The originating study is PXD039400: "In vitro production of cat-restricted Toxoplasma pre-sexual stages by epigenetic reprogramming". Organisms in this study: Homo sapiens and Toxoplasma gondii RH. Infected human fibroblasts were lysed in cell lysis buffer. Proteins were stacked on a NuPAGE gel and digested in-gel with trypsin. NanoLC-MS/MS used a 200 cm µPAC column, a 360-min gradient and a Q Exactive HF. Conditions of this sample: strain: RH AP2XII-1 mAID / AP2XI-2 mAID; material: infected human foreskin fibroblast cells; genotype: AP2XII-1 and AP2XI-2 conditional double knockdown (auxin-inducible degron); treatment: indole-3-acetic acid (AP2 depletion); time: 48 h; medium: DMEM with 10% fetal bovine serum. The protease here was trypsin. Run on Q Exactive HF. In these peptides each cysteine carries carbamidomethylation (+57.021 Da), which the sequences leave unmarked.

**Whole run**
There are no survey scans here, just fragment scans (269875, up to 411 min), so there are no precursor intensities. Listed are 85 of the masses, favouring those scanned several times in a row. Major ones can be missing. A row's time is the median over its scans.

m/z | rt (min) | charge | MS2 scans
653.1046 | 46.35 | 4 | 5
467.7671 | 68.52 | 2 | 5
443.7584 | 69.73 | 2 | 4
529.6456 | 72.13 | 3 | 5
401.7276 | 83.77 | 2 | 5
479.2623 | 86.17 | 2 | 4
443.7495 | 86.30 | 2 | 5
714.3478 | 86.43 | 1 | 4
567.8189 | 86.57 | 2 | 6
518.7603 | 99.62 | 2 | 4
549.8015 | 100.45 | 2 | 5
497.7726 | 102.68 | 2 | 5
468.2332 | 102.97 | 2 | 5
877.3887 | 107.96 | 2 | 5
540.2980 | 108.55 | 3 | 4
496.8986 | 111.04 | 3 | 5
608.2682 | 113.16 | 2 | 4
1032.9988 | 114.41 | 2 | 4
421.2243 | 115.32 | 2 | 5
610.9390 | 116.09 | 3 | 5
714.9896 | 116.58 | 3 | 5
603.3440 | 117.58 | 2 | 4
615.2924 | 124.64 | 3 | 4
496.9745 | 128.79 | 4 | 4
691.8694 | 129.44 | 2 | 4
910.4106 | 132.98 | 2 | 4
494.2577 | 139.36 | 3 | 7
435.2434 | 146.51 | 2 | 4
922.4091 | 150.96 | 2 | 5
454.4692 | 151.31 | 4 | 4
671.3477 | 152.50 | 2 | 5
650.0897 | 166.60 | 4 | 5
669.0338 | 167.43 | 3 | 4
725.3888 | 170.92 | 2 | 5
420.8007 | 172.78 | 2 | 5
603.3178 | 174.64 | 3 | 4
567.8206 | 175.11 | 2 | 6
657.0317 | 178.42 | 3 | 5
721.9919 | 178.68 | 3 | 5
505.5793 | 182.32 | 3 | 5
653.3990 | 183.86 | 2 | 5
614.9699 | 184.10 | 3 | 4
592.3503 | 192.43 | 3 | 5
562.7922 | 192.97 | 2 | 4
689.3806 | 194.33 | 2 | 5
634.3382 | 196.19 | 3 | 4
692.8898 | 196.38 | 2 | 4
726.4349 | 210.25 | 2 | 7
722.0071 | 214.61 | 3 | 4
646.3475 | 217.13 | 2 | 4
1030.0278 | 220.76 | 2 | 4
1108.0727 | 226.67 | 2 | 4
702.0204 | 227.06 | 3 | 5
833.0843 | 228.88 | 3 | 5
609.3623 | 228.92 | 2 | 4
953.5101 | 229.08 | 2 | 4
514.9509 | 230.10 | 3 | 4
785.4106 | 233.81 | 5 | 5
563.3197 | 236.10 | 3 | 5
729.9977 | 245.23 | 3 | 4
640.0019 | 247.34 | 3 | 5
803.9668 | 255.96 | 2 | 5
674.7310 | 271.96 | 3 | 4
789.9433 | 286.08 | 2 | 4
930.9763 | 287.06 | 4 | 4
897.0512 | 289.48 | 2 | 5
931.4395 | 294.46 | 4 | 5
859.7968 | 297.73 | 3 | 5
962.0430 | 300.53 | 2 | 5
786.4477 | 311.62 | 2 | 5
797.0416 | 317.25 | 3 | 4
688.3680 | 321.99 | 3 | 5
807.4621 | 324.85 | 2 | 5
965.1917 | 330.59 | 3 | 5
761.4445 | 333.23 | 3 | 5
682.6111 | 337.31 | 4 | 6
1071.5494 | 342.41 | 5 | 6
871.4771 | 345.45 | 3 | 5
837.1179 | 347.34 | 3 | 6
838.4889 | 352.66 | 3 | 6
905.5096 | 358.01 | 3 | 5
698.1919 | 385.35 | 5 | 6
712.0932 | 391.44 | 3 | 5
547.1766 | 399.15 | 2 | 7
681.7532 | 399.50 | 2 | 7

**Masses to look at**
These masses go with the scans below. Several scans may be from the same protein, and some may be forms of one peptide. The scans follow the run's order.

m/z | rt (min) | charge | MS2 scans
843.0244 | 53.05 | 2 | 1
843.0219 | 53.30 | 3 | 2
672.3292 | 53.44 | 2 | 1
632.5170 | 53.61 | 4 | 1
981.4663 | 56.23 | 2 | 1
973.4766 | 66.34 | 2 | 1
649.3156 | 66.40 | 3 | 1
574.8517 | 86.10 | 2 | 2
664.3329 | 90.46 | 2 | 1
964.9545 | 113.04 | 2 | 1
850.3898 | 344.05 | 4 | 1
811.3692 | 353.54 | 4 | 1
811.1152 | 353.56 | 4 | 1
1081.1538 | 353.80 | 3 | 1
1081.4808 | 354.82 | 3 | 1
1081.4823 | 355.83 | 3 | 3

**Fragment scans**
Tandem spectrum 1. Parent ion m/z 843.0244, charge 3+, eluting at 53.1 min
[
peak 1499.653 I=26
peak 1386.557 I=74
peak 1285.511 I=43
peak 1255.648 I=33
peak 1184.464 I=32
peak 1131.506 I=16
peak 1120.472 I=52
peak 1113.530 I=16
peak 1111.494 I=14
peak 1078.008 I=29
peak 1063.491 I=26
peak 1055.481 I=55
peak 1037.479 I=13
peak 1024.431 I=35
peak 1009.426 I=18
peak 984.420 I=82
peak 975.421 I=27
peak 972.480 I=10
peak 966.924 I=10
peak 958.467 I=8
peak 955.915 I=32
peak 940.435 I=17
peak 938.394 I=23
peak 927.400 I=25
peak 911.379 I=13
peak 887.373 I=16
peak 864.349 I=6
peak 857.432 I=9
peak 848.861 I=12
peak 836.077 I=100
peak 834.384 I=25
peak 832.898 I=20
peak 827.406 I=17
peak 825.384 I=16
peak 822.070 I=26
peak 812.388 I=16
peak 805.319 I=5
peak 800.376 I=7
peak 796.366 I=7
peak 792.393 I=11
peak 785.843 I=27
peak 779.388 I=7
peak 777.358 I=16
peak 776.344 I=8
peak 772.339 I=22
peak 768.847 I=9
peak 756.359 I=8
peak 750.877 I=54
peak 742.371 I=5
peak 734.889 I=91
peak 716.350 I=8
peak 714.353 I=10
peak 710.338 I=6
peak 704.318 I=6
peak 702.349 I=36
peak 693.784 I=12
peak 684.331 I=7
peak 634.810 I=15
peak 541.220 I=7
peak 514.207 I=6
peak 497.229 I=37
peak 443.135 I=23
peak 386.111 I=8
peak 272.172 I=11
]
Ranked matches: {"QCNGVGGPADALTTCHDCDGHGVK as its M+1 isotope": "90%"}
Protein: DnaJ domain-containing protein (BN1205_095340, A0A125YKU7, Toxoplasma gondii)
Ion assignments: 984.420 is y19^2+, 1386.557 is y12, 1285.511 is y11, 1024.431 is y9, 1184.464 is y10, 955.915 is y18^2+, 785.843 is y14^2+, 975.421 is y19-H2O^2+, 1499.653 is y13, 927.400 is y17^2+, 443.135 is b4-NH3, 772.339 is y7, 1009.426 is b11-H2O, 887.373 is y8, 693.784 is y12^2+, 386.111 is b3-NH3, 541.220 is b5-H2O

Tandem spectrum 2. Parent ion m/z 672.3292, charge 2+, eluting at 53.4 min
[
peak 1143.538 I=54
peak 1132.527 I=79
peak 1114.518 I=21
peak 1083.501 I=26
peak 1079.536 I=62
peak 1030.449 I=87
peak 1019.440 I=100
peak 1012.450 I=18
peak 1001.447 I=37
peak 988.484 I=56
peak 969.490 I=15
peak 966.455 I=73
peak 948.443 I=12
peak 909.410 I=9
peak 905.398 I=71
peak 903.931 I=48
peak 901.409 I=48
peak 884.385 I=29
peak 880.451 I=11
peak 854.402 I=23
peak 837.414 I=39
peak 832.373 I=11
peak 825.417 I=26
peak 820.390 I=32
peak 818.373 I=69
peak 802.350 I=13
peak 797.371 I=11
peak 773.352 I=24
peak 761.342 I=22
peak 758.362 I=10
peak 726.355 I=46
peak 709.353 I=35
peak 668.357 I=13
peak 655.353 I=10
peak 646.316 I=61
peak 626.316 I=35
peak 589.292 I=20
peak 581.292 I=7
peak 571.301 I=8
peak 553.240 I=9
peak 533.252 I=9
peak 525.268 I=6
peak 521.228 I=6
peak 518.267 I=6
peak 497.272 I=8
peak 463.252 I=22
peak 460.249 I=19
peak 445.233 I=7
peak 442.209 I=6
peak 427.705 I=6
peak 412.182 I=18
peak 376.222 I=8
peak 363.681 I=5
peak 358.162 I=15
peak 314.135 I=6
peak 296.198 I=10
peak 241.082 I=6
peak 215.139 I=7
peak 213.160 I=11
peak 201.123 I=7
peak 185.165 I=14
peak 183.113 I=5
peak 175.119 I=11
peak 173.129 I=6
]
Ranked matches: {"VTLEQM[Oxidation]YSGATK": "99%"}
Protein: DnaJ domain-containing protein (BN1205_095340, A0A125YKU7, Toxoplasma gondii)
Ion assignments: 1030.449 is y9, 966.455 is y9-CH4SO, 1079.536 is y10-CH4SO, 1143.538 is y10, 901.409 is y8, 837.414 is y8-CH4SO, 626.316 is y6, 709.353 is y7-CH4SO, 884.385 is y8-NH3, 773.352 is y7, 463.252 is y5, 1012.450 is y9-H2O, 296.198 is b3-H2O, 376.222 is y4, 201.123 is b2, 173.129 is a2, 442.209 is y8-H2O^2+, 183.113 is b2-H2O

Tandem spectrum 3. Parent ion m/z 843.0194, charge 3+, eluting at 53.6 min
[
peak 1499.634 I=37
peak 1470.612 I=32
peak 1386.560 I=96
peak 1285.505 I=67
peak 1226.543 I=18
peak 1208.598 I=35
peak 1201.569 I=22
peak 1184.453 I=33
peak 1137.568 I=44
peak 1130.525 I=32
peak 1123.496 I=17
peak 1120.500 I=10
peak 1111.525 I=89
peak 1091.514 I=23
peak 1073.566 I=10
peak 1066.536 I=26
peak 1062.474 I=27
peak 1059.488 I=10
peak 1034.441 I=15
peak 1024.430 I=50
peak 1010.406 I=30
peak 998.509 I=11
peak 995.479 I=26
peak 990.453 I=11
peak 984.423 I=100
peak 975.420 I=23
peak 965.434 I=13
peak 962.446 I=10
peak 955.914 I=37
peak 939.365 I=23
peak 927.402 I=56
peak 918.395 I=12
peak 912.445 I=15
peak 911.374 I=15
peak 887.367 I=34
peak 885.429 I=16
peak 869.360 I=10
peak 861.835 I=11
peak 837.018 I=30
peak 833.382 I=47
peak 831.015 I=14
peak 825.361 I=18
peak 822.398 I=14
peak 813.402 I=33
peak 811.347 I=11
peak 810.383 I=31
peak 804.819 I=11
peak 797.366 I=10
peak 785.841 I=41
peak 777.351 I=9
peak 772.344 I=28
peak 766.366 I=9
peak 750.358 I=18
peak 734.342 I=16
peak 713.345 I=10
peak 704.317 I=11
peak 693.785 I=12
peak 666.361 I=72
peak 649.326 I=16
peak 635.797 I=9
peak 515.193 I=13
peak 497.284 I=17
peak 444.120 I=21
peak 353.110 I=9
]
Ranked matches: {"QCN[Deamidated]GVGGPADALTTCHDCDGHGVK": "85%", "Q[Deamidated]CNGVGGPADALTTCHDCDGHGVK": "5%"}
Protein: DnaJ domain-containing protein (BN1205_095340, A0A125YKU7, Toxoplasma gondii)
Ion assignments for the first candidate: 984.423 is y19^2+, 1386.560 is y12, 1285.505 is y11, 927.402 is y17^2+, 1024.430 is y9, 785.841 is y14^2+, 1499.634 is y13, 955.914 is y18^2+, 887.367 is y8, 1184.453 is y10, 837.018 is p-H2O^3+, 1010.406 is b11-H2O, 772.344 is y7, 1062.474 is y21^2+, 975.420 is y19-H2O^2+, 939.365 is b10-H2O, 444.120 is b4-NH3, 497.284 is y5, 1123.496 is b12-H2O, 918.395 is y17-H2O^2+, 693.785 is y12^2+, 869.360 is y8-H2O

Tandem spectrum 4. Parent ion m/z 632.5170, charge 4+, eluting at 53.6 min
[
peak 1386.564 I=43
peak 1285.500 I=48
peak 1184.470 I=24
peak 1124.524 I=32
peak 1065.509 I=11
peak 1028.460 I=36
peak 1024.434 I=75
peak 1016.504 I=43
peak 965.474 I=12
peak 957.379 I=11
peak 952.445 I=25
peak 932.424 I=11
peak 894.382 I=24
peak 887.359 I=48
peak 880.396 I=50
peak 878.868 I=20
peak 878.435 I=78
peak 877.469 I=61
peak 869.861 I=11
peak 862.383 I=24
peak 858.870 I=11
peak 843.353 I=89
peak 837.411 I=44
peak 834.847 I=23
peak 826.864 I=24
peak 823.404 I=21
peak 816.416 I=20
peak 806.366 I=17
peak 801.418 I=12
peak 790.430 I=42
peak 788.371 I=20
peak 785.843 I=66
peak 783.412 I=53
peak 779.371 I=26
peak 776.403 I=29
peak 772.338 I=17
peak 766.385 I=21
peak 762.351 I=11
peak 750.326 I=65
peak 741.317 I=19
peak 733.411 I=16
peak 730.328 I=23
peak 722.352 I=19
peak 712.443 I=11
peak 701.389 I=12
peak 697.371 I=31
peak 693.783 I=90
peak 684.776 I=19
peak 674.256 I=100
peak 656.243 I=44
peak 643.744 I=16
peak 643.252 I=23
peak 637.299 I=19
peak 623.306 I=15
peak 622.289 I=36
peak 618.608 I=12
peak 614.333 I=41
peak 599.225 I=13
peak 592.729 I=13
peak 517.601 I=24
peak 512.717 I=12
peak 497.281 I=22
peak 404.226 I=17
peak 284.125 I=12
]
The same neutral mass as scan 3, in a different charge state and at about the same time. The peaks in common include scan 3's y7, y8, y9, y10, y11, y12, y12^2+ and y14^2+.
Ranked matches: {"QCN[Deamidated]GVGGPADALTTCHDCDGHGVK": "98%"}
Protein: DnaJ domain-containing protein (BN1205_095340, A0A125YKU7, Toxoplasma gondii)
Ion assignments: 674.256 is b7, 693.783 is y12^2+, 843.353 is y15^2+, 1024.434 is y9, 785.843 is y14^2+, 750.326 is y13^2+, 887.359 is y8, 1285.500 is y11, 656.243 is b7-H2O, 1386.564 is y12, 1184.470 is y10, 643.252 is y11^2+, 834.847 is y15-NH3^2+, 497.281 is y5, 878.868 is y16^2+, 741.317 is y13-H2O^2+, 684.776 is y12-H2O^2+, 772.338 is y7, 592.729 is y10^2+, 599.225 is b6-H2O, 284.125 is internal PAD, 618.608 is y17^3+, 512.717 is y9^2+, 869.861 is y16-H2O^2+, 957.379 is b10

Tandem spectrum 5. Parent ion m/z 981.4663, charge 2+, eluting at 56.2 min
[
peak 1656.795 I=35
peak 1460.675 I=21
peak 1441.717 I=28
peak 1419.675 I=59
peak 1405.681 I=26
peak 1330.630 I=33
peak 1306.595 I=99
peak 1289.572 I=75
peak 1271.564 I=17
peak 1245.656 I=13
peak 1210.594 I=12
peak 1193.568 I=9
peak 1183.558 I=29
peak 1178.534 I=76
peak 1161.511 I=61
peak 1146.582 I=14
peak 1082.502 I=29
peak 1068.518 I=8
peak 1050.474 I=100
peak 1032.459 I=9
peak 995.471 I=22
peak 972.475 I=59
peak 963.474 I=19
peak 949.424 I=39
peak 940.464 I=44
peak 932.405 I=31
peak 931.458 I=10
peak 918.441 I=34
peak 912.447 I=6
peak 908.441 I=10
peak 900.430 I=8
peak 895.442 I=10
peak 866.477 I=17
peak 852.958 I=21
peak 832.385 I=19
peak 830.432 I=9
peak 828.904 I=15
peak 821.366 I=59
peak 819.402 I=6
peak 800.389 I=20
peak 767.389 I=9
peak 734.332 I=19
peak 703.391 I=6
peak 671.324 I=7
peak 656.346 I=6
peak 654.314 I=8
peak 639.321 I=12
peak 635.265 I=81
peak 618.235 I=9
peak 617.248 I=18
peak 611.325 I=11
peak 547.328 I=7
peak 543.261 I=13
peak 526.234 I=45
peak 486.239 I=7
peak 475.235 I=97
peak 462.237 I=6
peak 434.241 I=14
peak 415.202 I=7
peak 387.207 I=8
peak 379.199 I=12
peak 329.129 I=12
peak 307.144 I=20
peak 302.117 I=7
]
Ranked matches: {"QIGPM[Oxidation]IQQTQSVCPACK": "99%"}
Protein: DnaJ domain-containing protein (BN1205_095340, A0A125YKU7, Toxoplasma gondii)
Ion assignments: 1050.474 is y9, 1306.595 is y11, 475.235 is y4, 635.265 is y5, 1178.534 is y10, 1289.572 is y11-NH3, 1161.511 is y10-NH3, 821.366 is y7, 1419.675 is y12, 526.234 is b5-NH3, 949.424 is y8, 1656.795 is y15-CH4SO, 932.405 is y8-NH3, 307.144 is y2, 800.389 is y14-CH4SO^2+, 734.332 is y6, 832.385 is y14^2+, 543.261 is b5, 329.129 is internal CPA, 639.321 is b6-NH3, 1210.594 is b11-H2O, 379.199 is b4-NH3, 908.441 is y16-H2O^2+, 895.442 is b8-NH3, 618.235 is y5-NH3, 1032.459 is y9-H2O, 486.239 is internal PM[Oxidation]IQ, 415.202 is internal IGPM[Oxidation], 302.117 is internal GPM[Oxidation], 656.346 is b6

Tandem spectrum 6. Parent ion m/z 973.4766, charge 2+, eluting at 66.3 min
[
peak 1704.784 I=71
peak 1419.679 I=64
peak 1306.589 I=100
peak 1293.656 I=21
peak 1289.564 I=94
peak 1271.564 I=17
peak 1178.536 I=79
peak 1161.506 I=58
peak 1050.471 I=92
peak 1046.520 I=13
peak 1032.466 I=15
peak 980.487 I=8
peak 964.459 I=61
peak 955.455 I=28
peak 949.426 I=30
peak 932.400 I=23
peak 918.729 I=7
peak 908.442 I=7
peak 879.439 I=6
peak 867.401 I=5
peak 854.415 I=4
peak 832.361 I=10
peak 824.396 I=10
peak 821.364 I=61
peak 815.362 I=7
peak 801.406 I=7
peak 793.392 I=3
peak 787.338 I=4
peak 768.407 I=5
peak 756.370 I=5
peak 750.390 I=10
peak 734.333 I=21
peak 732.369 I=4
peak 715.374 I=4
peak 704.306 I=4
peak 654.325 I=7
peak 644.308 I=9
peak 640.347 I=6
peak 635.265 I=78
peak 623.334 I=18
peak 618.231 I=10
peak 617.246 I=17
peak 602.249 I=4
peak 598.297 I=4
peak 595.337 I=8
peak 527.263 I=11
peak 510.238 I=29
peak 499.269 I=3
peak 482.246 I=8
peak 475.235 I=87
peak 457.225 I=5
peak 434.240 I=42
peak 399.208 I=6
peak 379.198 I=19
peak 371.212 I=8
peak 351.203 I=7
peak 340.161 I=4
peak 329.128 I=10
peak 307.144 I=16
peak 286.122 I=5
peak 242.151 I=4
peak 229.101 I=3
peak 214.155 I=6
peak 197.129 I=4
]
Against scan 5, the neutral mass is about 15.98 Da lighter. Shared peaks include scan 5's y5, y6, y7, y8, y9, y10, y11 and y12. Moved by the same mass, divided by the ion's charge: scan 5's y14^2+ to 824.396.
Ranked matches: {"QIGPMIQQTQSVCPACK": "90%"}
Protein: DnaJ domain-containing protein (BN1205_095340, A0A125YKU7, Toxoplasma gondii)
Ion assignments: 1306.589 is y11, 1289.564 is y11-NH3, 1050.471 is y9, 475.235 is y4, 1178.536 is y10, 635.265 is y5, 1704.784 is y15, 1419.679 is y12, 821.364 is y7, 964.459 is p-H2O^2+, 1161.506 is y10-NH3, 949.426 is y8, 510.238 is b5-NH3, 932.400 is y8-NH3, 1293.656 is b12-H2O, 734.333 is y6, 379.198 is b4-NH3, 307.144 is y2, 1032.466 is y9-H2O, 527.263 is b5, 824.396 is y14^2+, 329.128 is internal CPA, 750.390 is b7-H2O, 618.231 is y5-NH3, 980.487 is b9-NH3, 399.208 is internal IGPM, 214.155 is a2, 879.439 is b8-NH3, 640.347 is b6, 286.122 is internal GPM, 457.225 is y4-H2O, 768.407 is b7, 242.151 is b2, 499.269 is a5, 229.101 is internal PM

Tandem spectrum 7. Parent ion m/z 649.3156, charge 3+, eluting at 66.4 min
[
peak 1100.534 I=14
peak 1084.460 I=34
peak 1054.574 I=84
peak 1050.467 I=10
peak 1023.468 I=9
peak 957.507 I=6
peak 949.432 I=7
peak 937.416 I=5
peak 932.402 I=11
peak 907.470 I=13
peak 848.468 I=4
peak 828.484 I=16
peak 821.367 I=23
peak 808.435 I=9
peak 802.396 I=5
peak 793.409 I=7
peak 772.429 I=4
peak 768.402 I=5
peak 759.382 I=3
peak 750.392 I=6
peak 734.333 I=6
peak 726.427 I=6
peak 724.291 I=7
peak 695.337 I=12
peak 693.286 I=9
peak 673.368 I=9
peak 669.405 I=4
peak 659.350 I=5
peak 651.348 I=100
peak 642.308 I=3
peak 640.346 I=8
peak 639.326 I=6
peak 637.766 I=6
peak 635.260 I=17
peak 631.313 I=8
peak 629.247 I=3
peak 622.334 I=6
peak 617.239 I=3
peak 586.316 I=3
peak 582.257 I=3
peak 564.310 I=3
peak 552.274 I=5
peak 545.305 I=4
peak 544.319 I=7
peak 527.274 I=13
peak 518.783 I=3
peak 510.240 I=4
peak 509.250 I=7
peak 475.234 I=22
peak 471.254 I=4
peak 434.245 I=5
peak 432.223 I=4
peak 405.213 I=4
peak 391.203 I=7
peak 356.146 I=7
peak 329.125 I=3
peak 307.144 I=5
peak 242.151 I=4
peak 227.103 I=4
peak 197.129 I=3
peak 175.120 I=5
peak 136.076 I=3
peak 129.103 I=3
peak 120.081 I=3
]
The same neutral mass as scan 6, in a different charge state and at about the same time. Shared peaks include scan 6's b7, y2, y4, y5, y6, y7, y8 and y9.
Ranked matches: {"QIGPMIQQTQSVCPACK": "99%"}
Protein: DnaJ domain-containing protein (BN1205_095340, A0A125YKU7, Toxoplasma gondii)
Ion assignments: 821.367 is y7, 475.234 is y4, 635.260 is y5, 527.274 is b5, 932.402 is y8-NH3, 1050.467 is y9, 640.346 is b6, 509.250 is b5-H2O, 949.432 is y8, 750.392 is b7-H2O, 622.334 is b6-H2O, 734.333 is y6, 307.144 is y2, 768.402 is b7, 471.254 is internal IQQT, 242.151 is b2, 510.240 is b5-NH3, 129.103 is y1-H2O

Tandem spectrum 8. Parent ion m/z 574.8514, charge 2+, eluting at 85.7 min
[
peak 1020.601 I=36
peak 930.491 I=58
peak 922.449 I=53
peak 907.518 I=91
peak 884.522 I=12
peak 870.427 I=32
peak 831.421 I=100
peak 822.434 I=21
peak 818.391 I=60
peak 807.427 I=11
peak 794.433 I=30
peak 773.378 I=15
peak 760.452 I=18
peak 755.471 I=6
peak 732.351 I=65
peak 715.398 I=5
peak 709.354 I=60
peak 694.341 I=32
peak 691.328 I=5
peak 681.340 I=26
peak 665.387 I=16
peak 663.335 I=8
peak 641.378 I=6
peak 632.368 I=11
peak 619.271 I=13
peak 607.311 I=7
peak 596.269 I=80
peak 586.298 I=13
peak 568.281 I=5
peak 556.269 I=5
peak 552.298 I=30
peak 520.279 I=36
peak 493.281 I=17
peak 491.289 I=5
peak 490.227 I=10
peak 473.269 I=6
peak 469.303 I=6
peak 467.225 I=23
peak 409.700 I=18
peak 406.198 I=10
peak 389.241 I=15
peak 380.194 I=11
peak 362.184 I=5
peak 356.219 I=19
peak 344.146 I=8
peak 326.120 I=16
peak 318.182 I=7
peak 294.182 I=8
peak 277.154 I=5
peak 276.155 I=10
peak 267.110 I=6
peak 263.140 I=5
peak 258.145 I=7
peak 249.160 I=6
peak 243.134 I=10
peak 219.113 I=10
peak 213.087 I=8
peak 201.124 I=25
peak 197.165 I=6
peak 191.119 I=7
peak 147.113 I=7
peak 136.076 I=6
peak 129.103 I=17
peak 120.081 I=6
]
Ranked matches: {"KILEIYIEK": "99%"}
Protein: DnaJ domain-containing protein (BN1205_095340, A0A125YKU7, Toxoplasma gondii)
Ion assignments: 907.518 is y7, 1020.601 is y8, 552.298 is y4, 794.433 is y6, 356.219 is internal ILE, 760.452 is b6, 129.103 is y1-H2O, 493.281 is b8-NH3^2+, 665.387 is y5, 389.241 is y3, 406.198 is internal EIY, 276.155 is y2, 258.145 is y2-H2O, 147.113 is y1, 469.303 is internal ILEI, 136.076 is Y immonium
Probably co-isolated: DIDISSPEFK, charge 2, m/z 575.79; its peaks: 294.182 is y2, 344.146 is b3, 520.279 is y4, 607.311 is y5, 694.341 is y6, 807.427 is y7, 922.449 is y8

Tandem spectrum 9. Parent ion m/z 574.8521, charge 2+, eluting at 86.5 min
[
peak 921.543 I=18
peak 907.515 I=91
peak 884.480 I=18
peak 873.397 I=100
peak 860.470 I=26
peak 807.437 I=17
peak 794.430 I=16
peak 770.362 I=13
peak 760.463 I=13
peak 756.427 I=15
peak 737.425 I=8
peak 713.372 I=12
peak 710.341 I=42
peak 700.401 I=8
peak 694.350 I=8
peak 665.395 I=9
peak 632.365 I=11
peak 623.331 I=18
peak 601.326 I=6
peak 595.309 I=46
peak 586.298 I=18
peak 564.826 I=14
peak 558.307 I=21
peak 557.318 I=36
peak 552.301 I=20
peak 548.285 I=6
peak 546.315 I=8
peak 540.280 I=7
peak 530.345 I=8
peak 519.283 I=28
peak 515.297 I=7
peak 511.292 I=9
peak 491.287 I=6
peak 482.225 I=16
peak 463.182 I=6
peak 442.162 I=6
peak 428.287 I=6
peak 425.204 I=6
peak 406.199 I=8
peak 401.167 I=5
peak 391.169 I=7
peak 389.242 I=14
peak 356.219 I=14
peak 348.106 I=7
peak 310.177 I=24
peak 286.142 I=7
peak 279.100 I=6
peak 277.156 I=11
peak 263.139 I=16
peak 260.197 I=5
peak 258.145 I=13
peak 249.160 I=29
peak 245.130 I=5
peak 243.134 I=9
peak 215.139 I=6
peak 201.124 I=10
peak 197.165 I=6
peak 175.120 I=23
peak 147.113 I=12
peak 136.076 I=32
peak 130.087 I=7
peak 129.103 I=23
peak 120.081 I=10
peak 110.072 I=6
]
The same precursor as scan 8. Shared peaks include scan 8's b6, y1, y3, y4, y5, y6 and y7.
Ranked matches: {"KILEIYIEK": "99%"}
Protein: DnaJ domain-containing protein (BN1205_095340, A0A125YKU7, Toxoplasma gondii)
Ion assignments: 907.515 is y7, 136.076 is Y immonium, 519.283 is internal LEIY, 129.103 is y1-H2O, 552.301 is y4, 794.430 is y6, 389.242 is y3, 356.219 is internal ILE, 760.463 is b6, 258.145 is y2-H2O, 147.113 is y1, 665.395 is y5, 406.199 is internal EIY, 130.087 is y1-NH3
Probably co-isolated: LYYDIGDYK, charge 2, m/z 575.28; its peaks: 277.156 is b2, 310.177 is y2, 425.204 is y3, 482.225 is y4, 595.309 is y5, 710.341 is y6, 873.397 is y7

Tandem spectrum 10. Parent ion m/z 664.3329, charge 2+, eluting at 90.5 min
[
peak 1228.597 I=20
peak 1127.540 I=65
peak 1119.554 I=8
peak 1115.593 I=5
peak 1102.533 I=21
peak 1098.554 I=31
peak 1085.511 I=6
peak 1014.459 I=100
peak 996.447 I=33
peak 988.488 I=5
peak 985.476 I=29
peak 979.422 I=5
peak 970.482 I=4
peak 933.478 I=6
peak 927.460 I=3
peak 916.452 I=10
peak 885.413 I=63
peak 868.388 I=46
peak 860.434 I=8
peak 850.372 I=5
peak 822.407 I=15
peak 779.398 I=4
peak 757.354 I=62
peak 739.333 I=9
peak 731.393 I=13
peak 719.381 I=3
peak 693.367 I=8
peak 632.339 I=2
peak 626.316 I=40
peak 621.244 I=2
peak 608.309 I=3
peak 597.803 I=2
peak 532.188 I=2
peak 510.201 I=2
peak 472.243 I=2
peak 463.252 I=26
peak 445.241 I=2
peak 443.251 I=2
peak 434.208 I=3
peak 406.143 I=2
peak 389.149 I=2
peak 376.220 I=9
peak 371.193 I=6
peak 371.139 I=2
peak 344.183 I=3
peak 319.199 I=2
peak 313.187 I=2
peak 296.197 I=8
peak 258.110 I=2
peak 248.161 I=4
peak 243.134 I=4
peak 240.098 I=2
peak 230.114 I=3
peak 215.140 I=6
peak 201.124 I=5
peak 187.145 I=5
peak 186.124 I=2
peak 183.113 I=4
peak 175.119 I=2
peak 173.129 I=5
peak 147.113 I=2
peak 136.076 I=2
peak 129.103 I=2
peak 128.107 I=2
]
Compared with scan 2, the neutral mass is about 15.99 Da lighter. The peaks in common include that scan's b2, y4, y5 and y6. Shifted by that mass: that scan's y7 to 757.354, y8 to 885.413, y9 to 1014.459, y10 to 1127.540.
Ranked matches: {"VTLEQMYSGATK": "99%"}
Protein: DnaJ domain-containing protein (BN1205_095340, A0A125YKU7, Toxoplasma gondii)
Ion assignments: 1014.459 is y9, 1127.540 is y10, 885.413 is y8, 757.354 is y7, 868.388 is y8-NH3, 626.316 is y6, 996.447 is y9-H2O, 463.252 is y5, 1228.597 is y11, 376.220 is y4, 296.197 is b3-H2O, 371.193 is internal LEQ, 215.140 is internal TL, 187.145 is internal TL-CO, 201.124 is b2, 173.129 is a2, 183.113 is b2-H2O, 243.134 is internal LE, 248.161 is y2, 230.114 is internal GAT, 344.183 is internal TLE, 434.208 is y8-H2O^2+, 608.309 is y6-H2O, 445.241 is y5-H2O, 319.199 is y3, 371.139 is internal EQM-H2O, 258.110 is internal EQ, 472.243 is internal TLEQ, 136.076 is Y immonium, 443.251 is b4, 389.149 is internal EQM, 240.098 is internal EQ-H2O, 147.113 is y1, 510.201 is internal QMYS, 129.103 is y1-H2O

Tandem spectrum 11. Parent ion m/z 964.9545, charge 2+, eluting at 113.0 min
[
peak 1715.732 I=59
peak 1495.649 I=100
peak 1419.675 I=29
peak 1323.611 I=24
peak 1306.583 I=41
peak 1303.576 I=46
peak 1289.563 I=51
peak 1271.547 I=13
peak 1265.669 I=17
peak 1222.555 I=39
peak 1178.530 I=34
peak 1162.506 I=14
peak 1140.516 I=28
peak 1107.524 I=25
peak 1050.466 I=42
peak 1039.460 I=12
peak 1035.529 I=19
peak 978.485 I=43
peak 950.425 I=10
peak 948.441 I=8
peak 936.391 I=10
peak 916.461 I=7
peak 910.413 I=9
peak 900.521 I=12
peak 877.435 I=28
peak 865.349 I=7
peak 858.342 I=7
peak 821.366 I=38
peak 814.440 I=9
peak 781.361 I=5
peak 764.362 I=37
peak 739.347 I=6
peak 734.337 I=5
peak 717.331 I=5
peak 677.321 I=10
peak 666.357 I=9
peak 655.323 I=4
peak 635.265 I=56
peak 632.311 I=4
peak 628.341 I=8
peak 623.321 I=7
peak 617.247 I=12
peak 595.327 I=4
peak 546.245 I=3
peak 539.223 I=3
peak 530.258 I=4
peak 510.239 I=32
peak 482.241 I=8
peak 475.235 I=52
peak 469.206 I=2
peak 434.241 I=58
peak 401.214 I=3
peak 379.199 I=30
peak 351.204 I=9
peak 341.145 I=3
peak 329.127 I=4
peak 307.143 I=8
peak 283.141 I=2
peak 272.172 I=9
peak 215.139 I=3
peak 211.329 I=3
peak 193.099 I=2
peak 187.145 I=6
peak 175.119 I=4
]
Compared with scan 7, the neutral mass is about 17.03 Da lighter. The peaks in common include scan 7's y2, y4, y5, y6, y7 and y9. Moved by the same mass: scan 7's b5 to 510.239, b6 to 623.321.
Ranked matches: {"[Gln->pyro-Glu]-QIGPMIQQTQSVCPACK": "99%"}
Protein: DnaJ domain-containing protein (BN1205_095340, A0A125YKU7, Toxoplasma gondii)
Ion assignments: 635.265 is y5, 475.235 is y4, 1289.563 is y11-NH3, 1050.466 is y9, 1306.583 is y11, 821.366 is y7, 1178.530 is y10, 510.239 is b5, 379.199 is b4, 1419.675 is y12, 351.204 is a4, 307.143 is y2, 482.241 is a5, 623.321 is b6, 734.337 is y6, 329.127 is internal CPA, 595.327 is a6

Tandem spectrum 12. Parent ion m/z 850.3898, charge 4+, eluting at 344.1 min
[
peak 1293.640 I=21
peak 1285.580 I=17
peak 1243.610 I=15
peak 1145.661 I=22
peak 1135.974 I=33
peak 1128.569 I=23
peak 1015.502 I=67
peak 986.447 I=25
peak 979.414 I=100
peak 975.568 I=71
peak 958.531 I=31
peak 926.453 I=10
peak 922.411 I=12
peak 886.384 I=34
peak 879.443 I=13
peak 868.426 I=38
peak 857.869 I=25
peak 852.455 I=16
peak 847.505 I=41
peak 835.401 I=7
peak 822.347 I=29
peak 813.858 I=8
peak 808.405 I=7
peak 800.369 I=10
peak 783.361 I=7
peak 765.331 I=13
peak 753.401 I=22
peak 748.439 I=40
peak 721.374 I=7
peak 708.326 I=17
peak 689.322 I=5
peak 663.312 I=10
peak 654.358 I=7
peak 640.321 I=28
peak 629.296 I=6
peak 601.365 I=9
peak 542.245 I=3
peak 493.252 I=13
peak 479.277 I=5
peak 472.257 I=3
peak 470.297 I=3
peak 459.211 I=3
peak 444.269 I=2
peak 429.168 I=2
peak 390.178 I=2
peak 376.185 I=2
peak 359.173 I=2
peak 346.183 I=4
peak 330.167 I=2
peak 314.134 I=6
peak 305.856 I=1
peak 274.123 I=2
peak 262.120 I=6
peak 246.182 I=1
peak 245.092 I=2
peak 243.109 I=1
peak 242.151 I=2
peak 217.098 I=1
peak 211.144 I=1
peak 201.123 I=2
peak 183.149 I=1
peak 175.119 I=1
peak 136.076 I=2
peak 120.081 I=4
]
Ranked matches: {"RIYDDHGEEGLEN[Deamidated]GGAGADPTDIFDLFFGGGR": "95%"}
Protein: DnaJ domain-containing protein (BN1205_095340, A0A125YKU7, Toxoplasma gondii)
Ion assignments: 979.414 is b19^2+, 1015.502 is y9, 868.426 is y8, 886.384 is b17^2+, 1135.974 is b22^2+, 822.347 is b15^2+, 640.321 is y6, 986.447 is b8, 857.869 is b16^2+, 1128.569 is y10, 753.401 is y7, 1285.580 is b11, 1243.610 is y11, 765.331 is b13^2+, 493.252 is y5, 663.312 is b5, 800.369 is b6, 314.134 is internal DPT, 262.120 is internal FGG, 346.183 is y4, 120.081 is F immonium, 376.185 is internal DIF, 136.076 is Y immonium, 330.167 is internal TDI, 243.109 is internal GGAG, 175.119 is y1

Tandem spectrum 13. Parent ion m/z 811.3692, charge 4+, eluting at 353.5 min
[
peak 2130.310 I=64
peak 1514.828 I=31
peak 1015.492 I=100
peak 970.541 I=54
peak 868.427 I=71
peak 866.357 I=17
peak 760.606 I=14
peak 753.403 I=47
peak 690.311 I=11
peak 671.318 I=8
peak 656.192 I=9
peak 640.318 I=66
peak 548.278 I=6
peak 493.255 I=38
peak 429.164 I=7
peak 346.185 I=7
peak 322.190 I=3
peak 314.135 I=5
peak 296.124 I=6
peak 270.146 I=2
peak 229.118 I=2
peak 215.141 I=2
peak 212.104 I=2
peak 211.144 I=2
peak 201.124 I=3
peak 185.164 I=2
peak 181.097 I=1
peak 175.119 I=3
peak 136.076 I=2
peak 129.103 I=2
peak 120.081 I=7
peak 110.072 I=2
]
Ranked matches: {"IYDDHGEEGLENGGAGADPTDIFDLFFGGGR as its M+1 isotope": "50%", "IYDDHGEEGLEN[Deamidated]GGAGADPTDIFDLFFGGGR": "5%"}
Protein: DnaJ domain-containing protein (BN1205_095340, A0A125YKU7, Toxoplasma gondii), if the peptide is right
Ion assignments for the first candidate: 1015.492 is y9, 868.427 is y8, 640.318 is y6, 753.403 is y7, 493.255 is y5, 346.185 is y4, 120.081 is F immonium, 429.164 is internal DPTD, 296.124 is internal DPT-H2O, 314.135 is internal DPT, 201.124 is internal DI-CO, 175.119 is y1, 136.076 is Y immonium, 229.118 is internal DI, 110.072 is H immonium

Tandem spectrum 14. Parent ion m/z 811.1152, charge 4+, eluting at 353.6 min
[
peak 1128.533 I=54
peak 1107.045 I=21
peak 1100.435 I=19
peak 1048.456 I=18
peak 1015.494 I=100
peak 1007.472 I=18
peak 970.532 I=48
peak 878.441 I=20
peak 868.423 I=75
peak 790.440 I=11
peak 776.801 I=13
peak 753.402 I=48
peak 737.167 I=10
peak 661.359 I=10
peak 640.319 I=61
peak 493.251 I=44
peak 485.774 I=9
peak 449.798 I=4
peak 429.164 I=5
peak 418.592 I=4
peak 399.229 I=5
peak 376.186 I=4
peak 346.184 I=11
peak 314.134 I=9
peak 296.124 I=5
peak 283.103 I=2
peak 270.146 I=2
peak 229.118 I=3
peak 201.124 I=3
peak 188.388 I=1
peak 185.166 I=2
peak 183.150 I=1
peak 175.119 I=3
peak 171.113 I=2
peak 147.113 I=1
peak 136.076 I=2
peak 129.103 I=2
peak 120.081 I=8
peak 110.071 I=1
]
Relative to scan 12, this peptide measures about 157.10 Da lighter. The peaks in common include that scan's y1, y4, y5, y6, y7, y8 and y9.
Ranked matches: {"IYDDHGEEGLENGGAGADPTDIFDLFFGGGR": "60%"}
Protein: DnaJ domain-containing protein (BN1205_095340, A0A125YKU7, Toxoplasma gondii), if the peptide is right
Ion assignments: 1015.494 is y9, 868.423 is y8, 640.319 is y6, 753.402 is y7, 493.251 is y5, 346.184 is y4, 314.134 is internal DPT, 120.081 is F immonium, 429.164 is internal DPTD, 296.124 is internal DPT-H2O, 376.186 is internal DIF, 229.118 is internal DI, 201.124 is internal DI-CO, 175.119 is y1, 136.076 is Y immonium, 171.113 is internal GL, 110.071 is H immonium

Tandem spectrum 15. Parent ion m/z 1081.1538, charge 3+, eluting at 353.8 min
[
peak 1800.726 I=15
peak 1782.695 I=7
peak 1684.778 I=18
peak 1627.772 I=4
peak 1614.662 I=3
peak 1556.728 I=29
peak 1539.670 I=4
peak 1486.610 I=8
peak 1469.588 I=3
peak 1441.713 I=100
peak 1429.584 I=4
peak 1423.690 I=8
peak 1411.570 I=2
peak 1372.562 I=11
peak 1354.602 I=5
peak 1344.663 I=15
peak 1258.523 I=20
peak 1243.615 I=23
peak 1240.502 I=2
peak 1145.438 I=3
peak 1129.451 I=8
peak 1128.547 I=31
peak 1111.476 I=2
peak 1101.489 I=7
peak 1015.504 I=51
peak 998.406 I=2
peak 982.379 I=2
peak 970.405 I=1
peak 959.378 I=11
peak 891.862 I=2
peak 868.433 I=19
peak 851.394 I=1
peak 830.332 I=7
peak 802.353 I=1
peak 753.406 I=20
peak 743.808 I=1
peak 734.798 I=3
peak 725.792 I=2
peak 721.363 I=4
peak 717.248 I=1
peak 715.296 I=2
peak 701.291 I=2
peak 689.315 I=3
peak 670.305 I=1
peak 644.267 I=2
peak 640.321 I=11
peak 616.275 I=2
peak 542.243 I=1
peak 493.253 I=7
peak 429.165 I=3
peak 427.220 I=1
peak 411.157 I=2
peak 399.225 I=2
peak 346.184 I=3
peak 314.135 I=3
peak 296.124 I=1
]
Relative to scan 12, this peptide measures about 157.09 Da lighter. Shared peaks include that scan's y4, y5, y6, y7, y8, y9 and y11. Shifted by that mass, divided by the ion's charge: that scan's b15^2+ to 743.808 (b14^2+ here).
Ranked matches: {"IYDDHGEEGLENGGAGADPTDIFDLFFGGGR": "99%"}
Protein: DnaJ domain-containing protein (BN1205_095340, A0A125YKU7, Toxoplasma gondii)
Ion assignments: 1441.713 is y13, 1015.504 is y9, 1556.728 is y14, 1243.615 is y11, 753.406 is y7, 1258.523 is b11, 868.433 is y8, 1684.778 is y16, 1800.726 is b18, 1344.663 is y12, 1372.562 is b12, 959.378 is b8, 640.321 is y6, 1423.690 is y13-H2O, 1486.610 is b14, 493.253 is y5, 830.332 is b7, 1429.584 is b13, 1627.772 is y15, 721.363 is y13^2+, 314.135 is internal DPT, 689.315 is internal PTDIFD, 1469.588 is b14-NH3, 1614.662 is b16, 346.184 is y4, 734.798 is b14-H2O^2+, 429.165 is internal DPTD, 1411.570 is b13-H2O, 715.296 is b13^2+, 1240.502 is b11-H2O, 701.291 is b6, 644.267 is b5, 1111.476 is b10-H2O, 891.862 is b18-H2O^2+, 616.275 is a5, 427.220 is internal PTDI, 743.808 is b14^2+, 296.124 is internal DPT-H2O

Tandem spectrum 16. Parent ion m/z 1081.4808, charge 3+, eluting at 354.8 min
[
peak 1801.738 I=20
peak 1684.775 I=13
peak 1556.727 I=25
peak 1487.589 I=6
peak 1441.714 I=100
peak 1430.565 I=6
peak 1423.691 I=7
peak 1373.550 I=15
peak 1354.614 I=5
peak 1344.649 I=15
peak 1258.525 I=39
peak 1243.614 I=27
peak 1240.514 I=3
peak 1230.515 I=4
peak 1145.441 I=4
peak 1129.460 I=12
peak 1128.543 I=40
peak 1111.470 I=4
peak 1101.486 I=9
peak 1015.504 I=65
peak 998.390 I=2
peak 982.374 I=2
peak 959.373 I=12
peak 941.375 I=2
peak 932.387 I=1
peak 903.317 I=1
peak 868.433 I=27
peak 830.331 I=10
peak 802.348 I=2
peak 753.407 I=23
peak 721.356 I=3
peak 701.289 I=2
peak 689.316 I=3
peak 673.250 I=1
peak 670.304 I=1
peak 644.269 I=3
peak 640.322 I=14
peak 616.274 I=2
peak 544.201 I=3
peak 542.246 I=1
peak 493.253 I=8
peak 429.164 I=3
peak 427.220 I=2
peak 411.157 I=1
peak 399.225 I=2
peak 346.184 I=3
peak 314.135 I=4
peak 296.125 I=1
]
Against scan 15, this peptide measures about 0.98 Da heavier. The peaks in common include scan 15's y7, y8, y9, y11, y12, y13, y13^2+ and y14. Shifted by that mass: scan 15's b12 to 1373.550, b13 to 1430.565, b14 to 1487.589, b18 to 1801.738.
Ranked matches: {"IYDDHGEEGLEN[Deamidated]GGAGADPTDIFDLFFGGGR": "99%"}
Protein: DnaJ domain-containing protein (BN1205_095340, A0A125YKU7, Toxoplasma gondii)
Ion assignments: 1441.714 is y13, 1015.504 is y9, 1258.525 is b11, 1243.614 is y11, 868.433 is y8, 1556.727 is y14, 753.407 is y7, 1801.738 is b18, 1373.550 is b12, 1344.649 is y12, 640.322 is y6, 959.373 is b8, 830.331 is b7, 493.253 is y5, 1423.691 is y13-H2O, 1487.589 is b14, 1430.565 is b13, 314.135 is internal DPT, 1111.470 is b10-H2O, 1240.514 is b11-H2O, 346.184 is y4, 644.269 is b5, 429.164 is internal DPTD, 689.316 is internal PTDIFD, 721.356 is y13^2+, 998.390 is b9-H2O, 616.274 is a5, 701.289 is b6, 427.220 is internal PTDI, 941.375 is b8-H2O, 296.125 is internal DPT-H2O

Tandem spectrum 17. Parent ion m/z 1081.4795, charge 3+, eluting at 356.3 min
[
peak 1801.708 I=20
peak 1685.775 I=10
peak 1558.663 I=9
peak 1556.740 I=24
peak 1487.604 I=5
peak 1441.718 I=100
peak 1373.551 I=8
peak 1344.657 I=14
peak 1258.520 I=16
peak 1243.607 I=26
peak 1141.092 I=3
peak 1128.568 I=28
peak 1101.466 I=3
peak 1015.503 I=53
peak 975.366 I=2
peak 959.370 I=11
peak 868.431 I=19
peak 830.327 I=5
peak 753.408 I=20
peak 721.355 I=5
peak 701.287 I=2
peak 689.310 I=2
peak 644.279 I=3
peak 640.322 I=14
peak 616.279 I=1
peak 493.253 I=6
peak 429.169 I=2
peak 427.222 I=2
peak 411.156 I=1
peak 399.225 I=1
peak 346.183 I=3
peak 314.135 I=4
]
Same precursor as scan 16, but 2 min later. The peaks in common include that scan's y7, y8, y9, y11, y12, y13, y13^2+ and y14.
Ranked matches: {"IYDDHGEEGLEN[Deamidated]GGAGADPTDIFDLFFGGGR": "98%"}
Protein: DnaJ domain-containing protein (BN1205_095340, A0A125YKU7, Toxoplasma gondii)
Ion assignments: 1441.718 is y13, 1015.503 is y9, 1128.568 is y10, 1243.607 is y11, 1556.740 is y14, 753.408 is y7, 1801.708 is b18, 868.431 is y8, 1258.520 is b11, 1344.657 is y12, 640.322 is y6, 959.370 is b8, 1373.551 is b12, 493.253 is y5, 830.327 is b7, 1487.604 is b14, 721.355 is y13^2+, 314.135 is internal DPT, 346.183 is y4, 644.279 is b5, 689.310 is internal PTDIFD, 701.287 is b6

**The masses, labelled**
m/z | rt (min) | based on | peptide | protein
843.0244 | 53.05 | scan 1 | QCNGVGGPADALTTCHDCDGHGVK as its M+1 isotope | DnaJ domain-containing protein (A0A125YKU7)
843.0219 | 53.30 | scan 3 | QCN[Deamidated]GVGGPADALTTCHDCDGHGVK | DnaJ domain-containing protein (A0A125YKU7)
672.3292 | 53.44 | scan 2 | VTLEQM[Oxidation]YSGATK | DnaJ domain-containing protein (A0A125YKU7)
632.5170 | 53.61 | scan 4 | QCN[Deamidated]GVGGPADALTTCHDCDGHGVK | DnaJ domain-containing protein (A0A125YKU7)
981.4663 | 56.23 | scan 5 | QIGPM[Oxidation]IQQTQSVCPACK | DnaJ domain-containing protein (A0A125YKU7)
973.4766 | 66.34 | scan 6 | QIGPMIQQTQSVCPACK | DnaJ domain-containing protein (A0A125YKU7)
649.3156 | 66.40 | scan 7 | QIGPMIQQTQSVCPACK | DnaJ domain-containing protein (A0A125YKU7)
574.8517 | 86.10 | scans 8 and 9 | KILEIYIEK | DnaJ domain-containing protein (A0A125YKU7)
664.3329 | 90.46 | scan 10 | VTLEQMYSGATK | DnaJ domain-containing protein (A0A125YKU7)
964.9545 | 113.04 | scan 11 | [Gln->pyro-Glu]-QIGPMIQQTQSVCPACK | DnaJ domain-containing protein (A0A125YKU7)
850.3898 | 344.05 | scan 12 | RIYDDHGEEGLEN[Deamidated]GGAGADPTDIFDLFFGGGR | DnaJ domain-containing protein (A0A125YKU7)
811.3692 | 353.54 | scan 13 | IYDDHGEEGLENGGAGADPTDIFDLFFGGGR as its M+1 isotope (uncertain) | DnaJ domain-containing protein (A0A125YKU7), if the peptide is right
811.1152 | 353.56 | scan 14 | IYDDHGEEGLENGGAGADPTDIFDLFFGGGR (uncertain) | DnaJ domain-containing protein (A0A125YKU7), if the peptide is right
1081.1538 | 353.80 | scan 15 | IYDDHGEEGLENGGAGADPTDIFDLFFGGGR | DnaJ domain-containing protein (A0A125YKU7)
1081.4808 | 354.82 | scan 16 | IYDDHGEEGLEN[Deamidated]GGAGADPTDIFDLFFGGGR | DnaJ domain-containing protein (A0A125YKU7)
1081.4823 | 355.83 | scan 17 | IYDDHGEEGLEN[Deamidated]GGAGADPTDIFDLFFGGGR | DnaJ domain-containing protein (A0A125YKU7)

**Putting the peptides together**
- Scans 1, 2, 3, 4, 5, 6, 7, 8, 9, 10, 11, 12, 15, 16 and 17: 6 peptides of DnaJ domain-containing protein (BN1205_095340, A0A125YKU7, Toxoplasma gondii). These scans cover residues 84-115, 135-146, 158-181, 186-202 and 227-235 of its 426 residues. Scans 13 and 14 may belong here too.